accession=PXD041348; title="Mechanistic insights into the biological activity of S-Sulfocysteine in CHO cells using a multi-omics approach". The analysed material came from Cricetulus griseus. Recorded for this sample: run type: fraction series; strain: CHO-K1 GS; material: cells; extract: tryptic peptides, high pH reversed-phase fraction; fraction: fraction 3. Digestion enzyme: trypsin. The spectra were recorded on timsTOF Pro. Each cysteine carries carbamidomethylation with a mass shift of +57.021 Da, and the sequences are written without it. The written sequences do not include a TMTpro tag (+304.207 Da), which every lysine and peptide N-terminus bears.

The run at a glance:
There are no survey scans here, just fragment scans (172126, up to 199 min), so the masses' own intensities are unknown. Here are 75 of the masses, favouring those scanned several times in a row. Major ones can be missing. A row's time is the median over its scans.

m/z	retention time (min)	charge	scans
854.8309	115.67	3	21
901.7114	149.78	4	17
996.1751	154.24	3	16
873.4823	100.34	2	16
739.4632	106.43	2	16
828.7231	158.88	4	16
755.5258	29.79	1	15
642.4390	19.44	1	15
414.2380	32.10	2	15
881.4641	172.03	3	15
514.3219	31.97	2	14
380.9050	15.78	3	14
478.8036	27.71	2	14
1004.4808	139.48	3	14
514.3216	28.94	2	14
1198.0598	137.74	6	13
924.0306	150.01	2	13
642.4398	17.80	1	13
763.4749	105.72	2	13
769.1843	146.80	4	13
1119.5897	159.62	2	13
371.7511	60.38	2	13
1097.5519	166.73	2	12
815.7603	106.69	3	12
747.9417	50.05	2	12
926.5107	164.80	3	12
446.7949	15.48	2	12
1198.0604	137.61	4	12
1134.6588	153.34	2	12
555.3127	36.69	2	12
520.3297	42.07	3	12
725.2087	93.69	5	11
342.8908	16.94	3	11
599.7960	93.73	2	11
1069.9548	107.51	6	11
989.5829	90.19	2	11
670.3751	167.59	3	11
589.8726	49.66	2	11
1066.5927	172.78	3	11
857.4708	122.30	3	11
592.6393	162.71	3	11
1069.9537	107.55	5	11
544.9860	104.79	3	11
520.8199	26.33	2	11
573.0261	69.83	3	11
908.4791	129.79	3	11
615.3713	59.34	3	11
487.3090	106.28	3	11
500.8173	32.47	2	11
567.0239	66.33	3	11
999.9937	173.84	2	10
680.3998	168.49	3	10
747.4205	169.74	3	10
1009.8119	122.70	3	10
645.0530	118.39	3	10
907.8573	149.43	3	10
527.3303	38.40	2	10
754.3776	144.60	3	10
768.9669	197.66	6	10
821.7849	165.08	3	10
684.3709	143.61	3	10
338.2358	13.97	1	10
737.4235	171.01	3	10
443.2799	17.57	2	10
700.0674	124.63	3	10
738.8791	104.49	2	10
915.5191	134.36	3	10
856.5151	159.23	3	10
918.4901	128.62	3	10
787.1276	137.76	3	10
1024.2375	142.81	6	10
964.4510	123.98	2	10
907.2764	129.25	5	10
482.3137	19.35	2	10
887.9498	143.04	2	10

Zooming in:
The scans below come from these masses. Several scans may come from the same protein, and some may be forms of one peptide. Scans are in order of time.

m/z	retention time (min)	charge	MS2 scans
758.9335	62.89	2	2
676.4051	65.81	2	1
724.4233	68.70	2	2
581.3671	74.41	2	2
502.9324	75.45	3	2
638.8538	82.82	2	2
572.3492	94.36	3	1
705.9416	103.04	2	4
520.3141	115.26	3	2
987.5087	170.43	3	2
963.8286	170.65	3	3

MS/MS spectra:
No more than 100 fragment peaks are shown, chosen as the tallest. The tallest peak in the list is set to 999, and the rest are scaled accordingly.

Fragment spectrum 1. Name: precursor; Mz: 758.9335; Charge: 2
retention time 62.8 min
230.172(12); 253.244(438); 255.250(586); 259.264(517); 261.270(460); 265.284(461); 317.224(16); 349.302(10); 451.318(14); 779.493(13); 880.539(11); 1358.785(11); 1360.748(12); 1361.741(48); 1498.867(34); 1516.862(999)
Call: TACTNTLK
Match probability: 0.90
Labelled peaks: 451.318 y1+; 779.493 y4+; 880.539 y5+; 1516.862 p+

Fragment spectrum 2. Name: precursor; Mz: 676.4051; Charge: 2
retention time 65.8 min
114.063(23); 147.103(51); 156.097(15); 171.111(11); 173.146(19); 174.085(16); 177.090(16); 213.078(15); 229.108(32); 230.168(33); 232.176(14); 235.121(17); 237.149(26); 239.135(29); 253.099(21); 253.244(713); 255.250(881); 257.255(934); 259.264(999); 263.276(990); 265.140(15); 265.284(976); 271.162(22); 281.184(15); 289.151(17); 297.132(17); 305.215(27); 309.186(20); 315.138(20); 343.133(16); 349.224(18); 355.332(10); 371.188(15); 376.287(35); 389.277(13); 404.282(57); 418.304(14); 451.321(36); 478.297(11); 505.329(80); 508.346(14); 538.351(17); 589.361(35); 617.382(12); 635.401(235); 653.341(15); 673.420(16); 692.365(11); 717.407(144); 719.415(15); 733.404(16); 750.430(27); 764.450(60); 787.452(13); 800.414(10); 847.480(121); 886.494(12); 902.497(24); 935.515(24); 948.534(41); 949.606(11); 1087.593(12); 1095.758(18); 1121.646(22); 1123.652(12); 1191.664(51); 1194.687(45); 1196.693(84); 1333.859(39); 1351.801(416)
Call: VTPDPSK
Match probability: 0.90
Labelled peaks: 451.321 y1+; 538.351 y2+; 635.401 y3+; 750.430 y4+; 847.480 y5+; 948.534 y6+; 404.282 b1+; 505.329 b2+; 717.407 b4+; 733.404 y4-NH3+; 376.287 a1+; 1351.801 p+; 305.215 cleaved tag

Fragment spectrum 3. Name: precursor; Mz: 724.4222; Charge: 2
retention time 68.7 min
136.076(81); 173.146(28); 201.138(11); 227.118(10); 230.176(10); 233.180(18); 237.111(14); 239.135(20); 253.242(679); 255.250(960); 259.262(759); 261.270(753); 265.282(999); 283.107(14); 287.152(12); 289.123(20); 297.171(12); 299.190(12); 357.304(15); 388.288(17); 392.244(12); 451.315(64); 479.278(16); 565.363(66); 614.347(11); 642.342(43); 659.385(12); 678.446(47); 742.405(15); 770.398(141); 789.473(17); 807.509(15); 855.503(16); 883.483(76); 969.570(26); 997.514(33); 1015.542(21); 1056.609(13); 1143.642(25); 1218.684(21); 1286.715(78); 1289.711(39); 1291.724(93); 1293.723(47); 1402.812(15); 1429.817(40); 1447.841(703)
Call: SSYQINK
Match probability: 0.85
Competing matches: anything else, 0.15
Labelled peaks: 451.315 y1+; 565.363 y2+; 678.446 y3+; 969.570 y5+; 1056.609 y6+; 392.244 b1+; 479.278 b2+; 642.342 b3+; 770.398 b4+; 883.483 b5+; 789.473 y4-NH3+; 614.347 a3+; 742.405 a4+; 1447.841 p+; 136.076 immonium Y

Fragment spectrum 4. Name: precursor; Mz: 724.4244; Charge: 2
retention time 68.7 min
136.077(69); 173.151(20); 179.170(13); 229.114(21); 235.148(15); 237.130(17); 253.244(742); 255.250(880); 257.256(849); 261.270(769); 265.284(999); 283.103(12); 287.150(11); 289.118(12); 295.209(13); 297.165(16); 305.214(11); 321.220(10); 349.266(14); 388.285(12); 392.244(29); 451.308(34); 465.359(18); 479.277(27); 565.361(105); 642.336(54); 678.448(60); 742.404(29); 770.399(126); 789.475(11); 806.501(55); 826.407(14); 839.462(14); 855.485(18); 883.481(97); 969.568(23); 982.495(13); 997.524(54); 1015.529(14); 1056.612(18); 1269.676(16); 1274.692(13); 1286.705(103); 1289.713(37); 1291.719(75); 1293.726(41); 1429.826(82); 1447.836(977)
The same precursor as scan 3 and at about the same time. Shared peaks include that scan's b2+, b3+, b4+, b5+, y2+, y3+, y5+ and y6+.
Call: SSYQINK
Match probability: 0.90
Labelled peaks: 565.361 y2+; 678.448 y3+; 806.501 y4+; 969.568 y5+; 1056.612 y6+; 392.244 b1+; 479.277 b2+; 642.336 b3+; 770.399 b4+; 883.481 b5+; 997.524 b6+; 789.475 y4-NH3+; 742.404 a4+; 855.485 a5+; 1447.836 p+; 136.077 immonium Y; 305.214 cleaved tag

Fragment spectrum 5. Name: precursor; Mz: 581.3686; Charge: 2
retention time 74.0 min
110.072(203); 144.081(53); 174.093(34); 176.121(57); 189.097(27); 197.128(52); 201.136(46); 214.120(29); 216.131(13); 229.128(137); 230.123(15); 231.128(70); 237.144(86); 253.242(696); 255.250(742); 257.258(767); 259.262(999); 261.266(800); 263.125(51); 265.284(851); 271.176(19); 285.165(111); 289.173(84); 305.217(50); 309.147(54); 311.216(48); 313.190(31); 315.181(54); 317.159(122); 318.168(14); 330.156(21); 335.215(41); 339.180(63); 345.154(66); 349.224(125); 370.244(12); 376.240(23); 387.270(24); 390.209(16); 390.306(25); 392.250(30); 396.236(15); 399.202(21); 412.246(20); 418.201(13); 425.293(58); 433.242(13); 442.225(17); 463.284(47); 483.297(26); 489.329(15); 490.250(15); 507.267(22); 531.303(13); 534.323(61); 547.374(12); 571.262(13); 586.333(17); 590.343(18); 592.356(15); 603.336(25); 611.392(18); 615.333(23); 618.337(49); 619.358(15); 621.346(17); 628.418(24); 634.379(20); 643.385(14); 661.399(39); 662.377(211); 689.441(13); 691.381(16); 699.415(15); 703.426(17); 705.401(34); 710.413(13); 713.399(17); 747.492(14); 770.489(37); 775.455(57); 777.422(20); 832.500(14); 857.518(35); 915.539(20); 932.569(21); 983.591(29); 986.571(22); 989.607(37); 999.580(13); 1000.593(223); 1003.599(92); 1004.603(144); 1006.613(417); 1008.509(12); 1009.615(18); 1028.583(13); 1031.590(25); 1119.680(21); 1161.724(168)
Call: SAAQIVIR
Match probability: 0.90
Labelled peaks: 387.270 y3+; 628.418 y5+; 770.489 y7+; 392.250 b1+; 463.284 b2+; 534.323 b3+; 662.377 b4+; 775.455 b5+; 271.176 y2-NH3+; 370.244 y3-NH3+; 611.392 y5-NH3+; 857.518 b6-NH3+; 1161.724 p+; 305.217 cleaved tag

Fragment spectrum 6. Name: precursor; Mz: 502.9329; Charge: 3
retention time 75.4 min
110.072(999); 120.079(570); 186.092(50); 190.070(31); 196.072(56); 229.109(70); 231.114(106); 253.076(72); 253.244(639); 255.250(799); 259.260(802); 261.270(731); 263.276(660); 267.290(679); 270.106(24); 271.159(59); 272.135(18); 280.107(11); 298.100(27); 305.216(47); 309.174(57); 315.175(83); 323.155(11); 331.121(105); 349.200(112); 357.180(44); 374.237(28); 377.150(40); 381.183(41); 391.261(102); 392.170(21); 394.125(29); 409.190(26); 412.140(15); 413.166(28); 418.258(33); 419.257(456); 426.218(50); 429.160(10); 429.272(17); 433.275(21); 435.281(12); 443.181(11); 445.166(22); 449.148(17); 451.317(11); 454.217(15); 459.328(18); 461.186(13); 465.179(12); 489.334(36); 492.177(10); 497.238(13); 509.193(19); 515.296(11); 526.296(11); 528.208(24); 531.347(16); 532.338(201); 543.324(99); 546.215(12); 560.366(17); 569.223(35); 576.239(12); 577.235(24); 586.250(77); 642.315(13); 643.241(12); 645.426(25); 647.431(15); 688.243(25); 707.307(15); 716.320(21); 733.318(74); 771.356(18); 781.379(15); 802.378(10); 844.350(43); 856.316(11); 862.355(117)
Call: NLIEFCHNR
Match probability: 0.99
Labelled peaks: 426.218 y3+; 586.250 y4+; 733.318 y5+; 862.355 y6+; 419.257 b1+; 532.338 b2+; 645.426 b3+; 272.135 y2-NH3+; 409.190 y3-NH3+; 569.223 y4-NH3+; 844.350 y6-H2O+; 391.261 a1+; 412.140 internal CHN; 445.166 internal FCH; 110.072 immonium H; 120.079 immonium F; 305.216 cleaved tag

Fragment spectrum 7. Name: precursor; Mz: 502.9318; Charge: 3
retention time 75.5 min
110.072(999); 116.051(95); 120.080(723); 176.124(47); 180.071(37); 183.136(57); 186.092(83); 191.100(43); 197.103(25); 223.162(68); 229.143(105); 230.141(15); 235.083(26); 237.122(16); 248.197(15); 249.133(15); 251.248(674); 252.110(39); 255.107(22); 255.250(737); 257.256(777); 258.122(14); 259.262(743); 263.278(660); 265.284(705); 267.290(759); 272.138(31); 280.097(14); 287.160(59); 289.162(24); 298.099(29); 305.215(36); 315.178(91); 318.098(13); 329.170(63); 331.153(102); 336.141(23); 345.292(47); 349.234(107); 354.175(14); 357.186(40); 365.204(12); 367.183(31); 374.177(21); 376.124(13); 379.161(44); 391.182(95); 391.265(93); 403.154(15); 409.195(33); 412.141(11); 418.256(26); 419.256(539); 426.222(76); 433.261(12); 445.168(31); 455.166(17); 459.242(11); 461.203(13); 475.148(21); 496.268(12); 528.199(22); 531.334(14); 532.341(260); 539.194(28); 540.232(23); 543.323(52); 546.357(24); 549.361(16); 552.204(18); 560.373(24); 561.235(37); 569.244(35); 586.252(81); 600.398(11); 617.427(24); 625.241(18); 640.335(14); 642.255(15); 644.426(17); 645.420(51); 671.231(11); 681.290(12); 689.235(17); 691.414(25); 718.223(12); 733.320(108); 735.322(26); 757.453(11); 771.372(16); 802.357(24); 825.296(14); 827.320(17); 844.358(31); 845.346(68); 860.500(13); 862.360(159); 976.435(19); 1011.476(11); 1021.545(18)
Same precursor as scan 6 and at about the same time. The peaks in common include that scan's b1+, b2+, b3+, y3+, y4+, y5+ and y6+.
Call: NLIEFCHNR
Match probability: 0.99
Labelled peaks: 289.162 y2+; 426.222 y3+; 586.252 y4+; 733.320 y5+; 862.360 y6+; 419.256 b1+; 532.341 b2+; 645.420 b3+; 272.138 y2-NH3+; 409.195 y3-NH3+; 844.358 y6-H2O+; 845.346 y6-NH3+; 391.265 a1+; 617.427 a3+; 412.141 internal CHN; 445.168 internal FCH; 110.072 immonium H; 120.080 immonium F; 305.215 cleaved tag

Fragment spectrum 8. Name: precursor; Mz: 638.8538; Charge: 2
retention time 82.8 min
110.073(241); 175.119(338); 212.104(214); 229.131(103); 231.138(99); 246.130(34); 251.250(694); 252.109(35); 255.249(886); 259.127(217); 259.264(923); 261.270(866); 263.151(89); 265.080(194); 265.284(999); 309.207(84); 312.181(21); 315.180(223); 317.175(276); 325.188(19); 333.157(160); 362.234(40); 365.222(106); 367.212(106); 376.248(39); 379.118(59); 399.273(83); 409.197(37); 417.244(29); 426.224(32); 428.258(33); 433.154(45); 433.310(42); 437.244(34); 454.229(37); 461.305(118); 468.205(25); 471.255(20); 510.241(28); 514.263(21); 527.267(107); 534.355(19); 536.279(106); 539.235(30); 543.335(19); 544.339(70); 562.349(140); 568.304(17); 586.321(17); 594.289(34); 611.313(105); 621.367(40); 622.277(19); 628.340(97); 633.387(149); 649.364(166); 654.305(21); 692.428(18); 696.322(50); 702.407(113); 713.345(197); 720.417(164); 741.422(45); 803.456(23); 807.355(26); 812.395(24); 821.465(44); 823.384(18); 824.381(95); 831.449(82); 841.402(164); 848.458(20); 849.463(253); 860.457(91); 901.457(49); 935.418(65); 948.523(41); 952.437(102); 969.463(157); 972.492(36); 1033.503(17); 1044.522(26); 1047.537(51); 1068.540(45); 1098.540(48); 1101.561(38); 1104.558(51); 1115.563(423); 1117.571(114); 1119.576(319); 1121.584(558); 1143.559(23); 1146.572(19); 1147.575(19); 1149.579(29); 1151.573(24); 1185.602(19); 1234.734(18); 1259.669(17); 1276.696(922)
Call: ACLPNLER
Match probability: 0.50
Competing matches: anything else, 0.50
Labelled peaks: 175.119 y1+; 417.244 y3+; 628.340 y5+; 741.422 y6+; 901.457 y7+; 376.248 b1+; 536.279 b2+; 649.364 b3+; 860.457 b5+; 514.263 y4-NH3+; 611.313 y5-NH3+; 621.367 a3+; 1276.696 p+

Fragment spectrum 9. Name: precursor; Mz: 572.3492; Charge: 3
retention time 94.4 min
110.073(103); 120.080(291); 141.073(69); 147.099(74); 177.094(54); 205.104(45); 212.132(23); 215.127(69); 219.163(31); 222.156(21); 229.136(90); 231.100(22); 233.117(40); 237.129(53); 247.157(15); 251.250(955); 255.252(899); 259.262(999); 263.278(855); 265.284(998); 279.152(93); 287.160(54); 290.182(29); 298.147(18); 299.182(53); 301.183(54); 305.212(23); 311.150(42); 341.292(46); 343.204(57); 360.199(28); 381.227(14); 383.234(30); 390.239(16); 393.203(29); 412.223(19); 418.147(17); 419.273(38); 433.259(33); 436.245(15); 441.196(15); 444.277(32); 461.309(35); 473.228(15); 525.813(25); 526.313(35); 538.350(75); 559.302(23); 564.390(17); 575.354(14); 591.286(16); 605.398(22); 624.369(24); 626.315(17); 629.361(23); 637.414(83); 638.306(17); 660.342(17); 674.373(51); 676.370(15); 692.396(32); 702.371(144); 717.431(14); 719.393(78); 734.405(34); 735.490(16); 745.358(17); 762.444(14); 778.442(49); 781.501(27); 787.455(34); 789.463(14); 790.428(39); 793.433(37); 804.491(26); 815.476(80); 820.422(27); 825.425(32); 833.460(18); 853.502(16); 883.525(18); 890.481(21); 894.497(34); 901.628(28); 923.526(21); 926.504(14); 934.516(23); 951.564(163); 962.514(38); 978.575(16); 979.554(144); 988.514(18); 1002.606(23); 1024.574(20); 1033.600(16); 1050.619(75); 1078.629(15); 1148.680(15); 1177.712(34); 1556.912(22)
Call: REELFVVSK
Match probability: 0.90
Labelled peaks: 538.350 y2+; 637.414 y3+; 461.309 b1+; 719.393 b3+; 360.199 b3++; 979.554 b5+; 1078.629 b6+; 1177.712 b7+; 702.371 b3-NH3+; 962.514 b5-NH3+; 1050.619 a6+; 120.080 immonium F; 305.212 cleaved tag

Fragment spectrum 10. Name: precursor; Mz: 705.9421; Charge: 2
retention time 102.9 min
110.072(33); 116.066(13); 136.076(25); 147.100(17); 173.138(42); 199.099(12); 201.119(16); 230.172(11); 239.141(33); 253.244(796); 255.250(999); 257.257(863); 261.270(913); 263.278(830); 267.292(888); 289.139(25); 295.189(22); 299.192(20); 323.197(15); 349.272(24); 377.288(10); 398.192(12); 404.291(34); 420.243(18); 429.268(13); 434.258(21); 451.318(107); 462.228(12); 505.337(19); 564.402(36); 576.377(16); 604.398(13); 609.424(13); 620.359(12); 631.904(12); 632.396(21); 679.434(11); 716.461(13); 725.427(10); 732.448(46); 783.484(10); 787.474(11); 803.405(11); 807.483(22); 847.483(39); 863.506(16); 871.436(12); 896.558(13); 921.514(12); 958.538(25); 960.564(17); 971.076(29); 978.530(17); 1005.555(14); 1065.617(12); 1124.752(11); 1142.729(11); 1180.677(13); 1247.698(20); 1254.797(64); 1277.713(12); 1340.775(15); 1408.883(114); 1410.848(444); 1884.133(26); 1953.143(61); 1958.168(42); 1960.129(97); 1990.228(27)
Call: SLVQDLK
Match probability: 0.70
Competing matches: anything else, 0.30
Labelled peaks: 451.318 y1+; 564.402 y2+; 679.434 y3+; 807.483 y4+; 604.398 b3+; 732.448 b4+; 847.483 b5+; 960.564 b6+

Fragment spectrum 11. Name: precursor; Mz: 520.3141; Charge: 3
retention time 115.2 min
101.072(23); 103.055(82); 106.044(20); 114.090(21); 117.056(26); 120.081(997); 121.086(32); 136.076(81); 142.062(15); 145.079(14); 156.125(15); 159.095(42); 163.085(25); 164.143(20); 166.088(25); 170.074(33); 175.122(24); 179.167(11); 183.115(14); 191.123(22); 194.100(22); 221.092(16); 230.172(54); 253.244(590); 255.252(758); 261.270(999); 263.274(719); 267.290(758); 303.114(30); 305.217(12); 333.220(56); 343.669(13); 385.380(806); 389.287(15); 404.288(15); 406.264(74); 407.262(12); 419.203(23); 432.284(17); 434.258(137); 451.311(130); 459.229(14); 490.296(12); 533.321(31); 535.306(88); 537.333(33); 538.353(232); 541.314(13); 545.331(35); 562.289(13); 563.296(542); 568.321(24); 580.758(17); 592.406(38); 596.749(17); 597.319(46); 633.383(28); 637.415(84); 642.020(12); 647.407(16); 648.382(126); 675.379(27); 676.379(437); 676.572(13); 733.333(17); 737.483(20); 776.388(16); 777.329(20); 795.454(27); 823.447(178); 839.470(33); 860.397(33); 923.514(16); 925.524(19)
Against scan 9, the neutral mass is about 156.11 Da lighter. The peaks in common include that scan's y2+ and y3+. Moved by the same mass: that scan's b3+ to 563.296 (b2+ here), b5+ to 823.447 (b4+ here).
Call: EELFVVSK
Match probability: 0.99
Labelled peaks: 451.311 y1+; 538.353 y2+; 637.415 y3+; 434.258 b1+; 563.296 b2+; 676.379 b3+; 823.447 b4+; 406.264 a1+; 535.306 a2+; 648.382 a3+; 795.454 a4+; 120.081 immonium F; 121.086 immonium F iso1

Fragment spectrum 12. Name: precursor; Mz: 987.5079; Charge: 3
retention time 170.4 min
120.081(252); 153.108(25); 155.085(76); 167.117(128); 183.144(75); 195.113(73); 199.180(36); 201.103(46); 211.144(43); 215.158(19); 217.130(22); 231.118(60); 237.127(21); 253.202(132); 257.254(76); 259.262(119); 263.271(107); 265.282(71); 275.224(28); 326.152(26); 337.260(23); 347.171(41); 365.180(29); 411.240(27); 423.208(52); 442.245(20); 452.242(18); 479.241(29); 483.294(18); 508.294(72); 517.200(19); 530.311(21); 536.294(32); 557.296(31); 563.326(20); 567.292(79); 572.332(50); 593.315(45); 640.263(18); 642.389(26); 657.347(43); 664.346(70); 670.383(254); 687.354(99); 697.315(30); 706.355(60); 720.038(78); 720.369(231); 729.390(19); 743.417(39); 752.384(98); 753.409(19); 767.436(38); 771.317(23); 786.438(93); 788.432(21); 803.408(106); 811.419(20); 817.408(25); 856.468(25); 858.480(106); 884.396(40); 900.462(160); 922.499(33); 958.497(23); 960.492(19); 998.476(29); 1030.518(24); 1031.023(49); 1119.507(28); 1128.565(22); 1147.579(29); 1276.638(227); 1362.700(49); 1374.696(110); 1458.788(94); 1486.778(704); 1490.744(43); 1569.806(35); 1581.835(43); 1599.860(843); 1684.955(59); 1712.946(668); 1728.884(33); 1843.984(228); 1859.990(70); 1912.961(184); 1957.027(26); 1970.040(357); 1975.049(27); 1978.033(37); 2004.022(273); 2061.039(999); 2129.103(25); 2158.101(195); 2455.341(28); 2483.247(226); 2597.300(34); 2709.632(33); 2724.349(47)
Call: DHLPPPGEEPLILMCGPPPMIQFA
Match probability: 0.99
Labelled peaks: 237.127 y2+; 365.180 y3+; 706.355 y6+; 803.408 y7+; 900.462 y8+; 557.296 b2+; 670.383 b3+; 767.436 b4+; 1276.638 b9+; 687.354 b10++; 1486.778 b11+; 1599.860 b12+; 1712.946 b13+; 1843.984 b14+; 922.499 b14++; 2004.022 b15+; 2061.039 b16+; 1031.023 b16++; 2158.101 b17+; 2483.247 b20+; 2724.349 b22+; 1362.700 b22++; 347.171 y3-H2O+; 1581.835 b12-H2O+; 642.389 a3+; 1458.788 a11+; 1684.955 a13+; 167.117 internal PP-CO; 195.113 internal PP; 211.144 internal LP; 326.152 internal PPM; 567.292 internal PPMIQ; 664.346 internal PPPMIQ; 120.081 immonium F

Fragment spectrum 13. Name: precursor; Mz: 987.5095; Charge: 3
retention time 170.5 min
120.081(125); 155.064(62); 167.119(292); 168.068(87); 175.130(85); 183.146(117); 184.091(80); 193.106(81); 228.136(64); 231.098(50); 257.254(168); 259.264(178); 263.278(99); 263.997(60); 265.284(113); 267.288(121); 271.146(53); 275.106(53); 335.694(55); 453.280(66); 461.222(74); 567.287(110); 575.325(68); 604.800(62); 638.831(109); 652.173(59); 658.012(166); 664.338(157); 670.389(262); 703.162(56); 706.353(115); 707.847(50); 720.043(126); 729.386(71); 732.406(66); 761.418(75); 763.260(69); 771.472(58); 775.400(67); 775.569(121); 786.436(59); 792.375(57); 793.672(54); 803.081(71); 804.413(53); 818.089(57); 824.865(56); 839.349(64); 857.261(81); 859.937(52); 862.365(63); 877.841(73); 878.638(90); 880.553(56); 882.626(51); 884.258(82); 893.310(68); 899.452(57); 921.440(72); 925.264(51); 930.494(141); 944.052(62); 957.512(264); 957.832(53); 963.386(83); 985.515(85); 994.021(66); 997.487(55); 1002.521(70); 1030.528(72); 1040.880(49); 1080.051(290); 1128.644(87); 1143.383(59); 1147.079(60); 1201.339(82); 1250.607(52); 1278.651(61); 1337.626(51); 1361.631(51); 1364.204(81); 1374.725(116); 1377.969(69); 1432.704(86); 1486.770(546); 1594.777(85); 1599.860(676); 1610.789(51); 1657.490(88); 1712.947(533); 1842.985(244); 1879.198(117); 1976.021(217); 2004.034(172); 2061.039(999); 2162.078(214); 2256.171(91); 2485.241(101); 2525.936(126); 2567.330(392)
Call: DHLPPPGEEPLILMCGPPPMIQFA
Match probability: 0.35
Competing matches: anything else, 0.65
Labelled peaks: 706.353 y6+; 1361.631 y12+; 670.389 b3+; 335.694 b3++; 638.831 b9++; 1486.770 b11+; 1599.860 b12+; 1712.947 b13+; 2004.034 b15+; 1002.521 b15++; 2061.039 b16+; 1976.021 a15+; 120.081 immonium F

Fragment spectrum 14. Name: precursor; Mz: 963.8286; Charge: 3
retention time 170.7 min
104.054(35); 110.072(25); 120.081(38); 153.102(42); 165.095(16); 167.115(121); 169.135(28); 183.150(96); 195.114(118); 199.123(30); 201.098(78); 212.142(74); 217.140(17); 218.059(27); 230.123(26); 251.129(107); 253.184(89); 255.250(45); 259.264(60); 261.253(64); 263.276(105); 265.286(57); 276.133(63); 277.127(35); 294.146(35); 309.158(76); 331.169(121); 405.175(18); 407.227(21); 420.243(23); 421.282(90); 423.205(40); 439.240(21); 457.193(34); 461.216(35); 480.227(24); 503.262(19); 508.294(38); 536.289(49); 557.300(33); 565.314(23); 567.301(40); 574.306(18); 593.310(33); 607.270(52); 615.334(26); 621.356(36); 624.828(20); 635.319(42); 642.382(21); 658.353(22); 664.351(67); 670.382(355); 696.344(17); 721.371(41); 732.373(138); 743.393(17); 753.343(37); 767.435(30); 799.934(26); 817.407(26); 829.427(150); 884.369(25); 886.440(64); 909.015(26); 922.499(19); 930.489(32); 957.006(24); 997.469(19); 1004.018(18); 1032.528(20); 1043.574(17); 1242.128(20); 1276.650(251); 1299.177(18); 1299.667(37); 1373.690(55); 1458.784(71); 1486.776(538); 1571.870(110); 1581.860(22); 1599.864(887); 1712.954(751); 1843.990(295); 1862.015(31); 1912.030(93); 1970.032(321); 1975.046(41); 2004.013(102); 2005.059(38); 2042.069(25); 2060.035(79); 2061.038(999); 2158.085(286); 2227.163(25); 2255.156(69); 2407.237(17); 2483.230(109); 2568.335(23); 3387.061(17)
Against scan 12, the neutral mass is about 71.04 Da lighter. Recurring here: that scan's b12+, b13+, b14+, b14++, b15+, b16+, b17+ and b20+. Shifted by that mass: that scan's y3+ to 294.146 (y2+ here), y6+ to 635.319 (y5+ here), y7+ to 732.373 (y6+ here), y8+ to 829.427 (y7+ here).
Call: DHLPPPGEEPLILMCGPPPMIQF
Match probability: 0.99
Labelled peaks: 294.146 y2+; 407.227 y3+; 635.319 y5+; 732.373 y6+; 829.427 y7+; 886.440 y8+; 420.243 b1+; 557.300 b2+; 670.382 b3+; 767.435 b4+; 574.306 b8++; 1276.650 b9+; 1373.690 b10+; 1486.776 b11+; 1599.864 b12+; 1712.954 b13+; 1843.990 b14+; 922.499 b14++; 2004.013 b15+; 2061.038 b16+; 2158.085 b17+; 2255.156 b18+; 2483.230 b20+; 1242.128 b20++; 276.133 y2-H2O+; 1581.860 b12-H2O+; 642.382 a3+; 1458.784 a11+; 1571.870 a12+; 2227.163 a18+; 195.114 internal PP; 218.059 internal CG; 423.205 internal PPPM; 536.289 internal PPPMI; 607.270 internal PPPGEE; 664.351 internal PPPMIQ; 104.054 immonium M; 110.072 immonium H; 120.081 immonium F

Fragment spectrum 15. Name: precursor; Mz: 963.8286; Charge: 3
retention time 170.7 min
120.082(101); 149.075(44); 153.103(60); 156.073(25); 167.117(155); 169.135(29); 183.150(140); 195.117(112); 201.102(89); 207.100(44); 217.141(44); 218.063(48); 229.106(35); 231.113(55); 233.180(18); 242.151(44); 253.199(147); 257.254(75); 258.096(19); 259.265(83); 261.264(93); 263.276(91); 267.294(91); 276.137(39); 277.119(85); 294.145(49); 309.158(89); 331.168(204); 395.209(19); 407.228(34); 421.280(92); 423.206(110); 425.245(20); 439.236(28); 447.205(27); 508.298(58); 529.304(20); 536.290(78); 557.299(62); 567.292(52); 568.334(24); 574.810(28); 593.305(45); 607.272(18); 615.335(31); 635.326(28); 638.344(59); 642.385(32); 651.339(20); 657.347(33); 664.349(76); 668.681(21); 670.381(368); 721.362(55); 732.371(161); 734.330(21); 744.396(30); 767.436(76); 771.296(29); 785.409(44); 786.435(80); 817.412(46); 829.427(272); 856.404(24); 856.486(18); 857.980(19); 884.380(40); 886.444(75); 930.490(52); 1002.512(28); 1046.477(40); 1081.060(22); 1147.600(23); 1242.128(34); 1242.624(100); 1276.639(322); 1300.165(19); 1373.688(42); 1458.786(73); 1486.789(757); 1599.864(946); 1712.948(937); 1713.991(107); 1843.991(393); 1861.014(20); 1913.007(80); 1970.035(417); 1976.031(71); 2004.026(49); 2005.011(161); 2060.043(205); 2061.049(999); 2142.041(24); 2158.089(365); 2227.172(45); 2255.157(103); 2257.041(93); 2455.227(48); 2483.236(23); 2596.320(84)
The same precursor as scan 14 and at about the same time. The peaks in common include that scan's b20+, b20++, y2+, y3+, y5+, y6+, y7+ and y8+.
Call: DHLPPPGEEPLILMCGPPPMIQF
Match probability: 0.99
Labelled peaks: 294.145 y2+; 407.228 y3+; 635.326 y5+; 732.371 y6+; 829.427 y7+; 886.444 y8+; 1046.477 y9+; 557.299 b2+; 670.381 b3+; 767.436 b4+; 1147.600 b8+; 1276.639 b9+; 1373.688 b10+; 1486.789 b11+; 1599.864 b12+; 1712.948 b13+; 1843.991 b14+; 2004.026 b15+; 1002.512 b15++; 2061.049 b16+; 2158.089 b17+; 2255.157 b18+; 2483.236 b20+; 1242.128 b20++; 2596.320 b21+; 277.119 y2-NH3+; 529.304 a2+; 642.385 a3+; 1458.786 a11+; 1976.031 a15+; 242.151 internal IQ; 423.206 internal PPPM; 439.236 internal PPMI; 536.290 internal PPPMI; 567.292 internal PPMIQ; 607.272 internal PPPGEE; 664.349 internal PPPMIQ; 120.082 immonium F

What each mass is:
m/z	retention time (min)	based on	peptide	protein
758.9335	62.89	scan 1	TACTNTLK	Akr1e2
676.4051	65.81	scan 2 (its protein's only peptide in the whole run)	VTPDPSK	Aga (rests on one peptide)
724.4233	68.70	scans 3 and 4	SSYQINK	Cstb
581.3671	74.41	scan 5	SAAQIVIR	Akr1e2
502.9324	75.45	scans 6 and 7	NLIEFCHNR	Akr1e2
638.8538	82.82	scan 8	ACLPNLER (only a guess)	NADH-cytochrome b5 reductase (A0A061IGK9), if the peptide is right
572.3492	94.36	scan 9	REELFVVSK	Akr1e2
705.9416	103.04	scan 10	SLVQDLK (uncertain)	ERCC4, if the peptide is right
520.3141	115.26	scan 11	EELFVVSK	Akr1e2
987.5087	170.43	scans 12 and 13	DHLPPPGEEPLILMCGPPPMIQFA	NADH-cytochrome b5 reductase (A0A061IGK9)
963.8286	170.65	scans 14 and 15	DHLPPPGEEPLILMCGPPPMIQF	NADH-cytochrome b5 reductase (A0A061IGK9)

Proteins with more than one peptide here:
- Scans 1, 5, 6, 7, 9 and 11: 5 peptides of 1,5-anhydro-D-fructose reductase (Akr1e2, G3GR83). These scans cover residues 61-69, 82-89, 186-194 and 229-236 of its 301 residues.
- Scans 12, 14 and 15: 2 peptides of NADH-cytochrome b5 reductase (H671_2g7251, A0A061IGK9). These scans cover residues 294-317 of its 335 residues. Scans 8 and 13 may belong here too.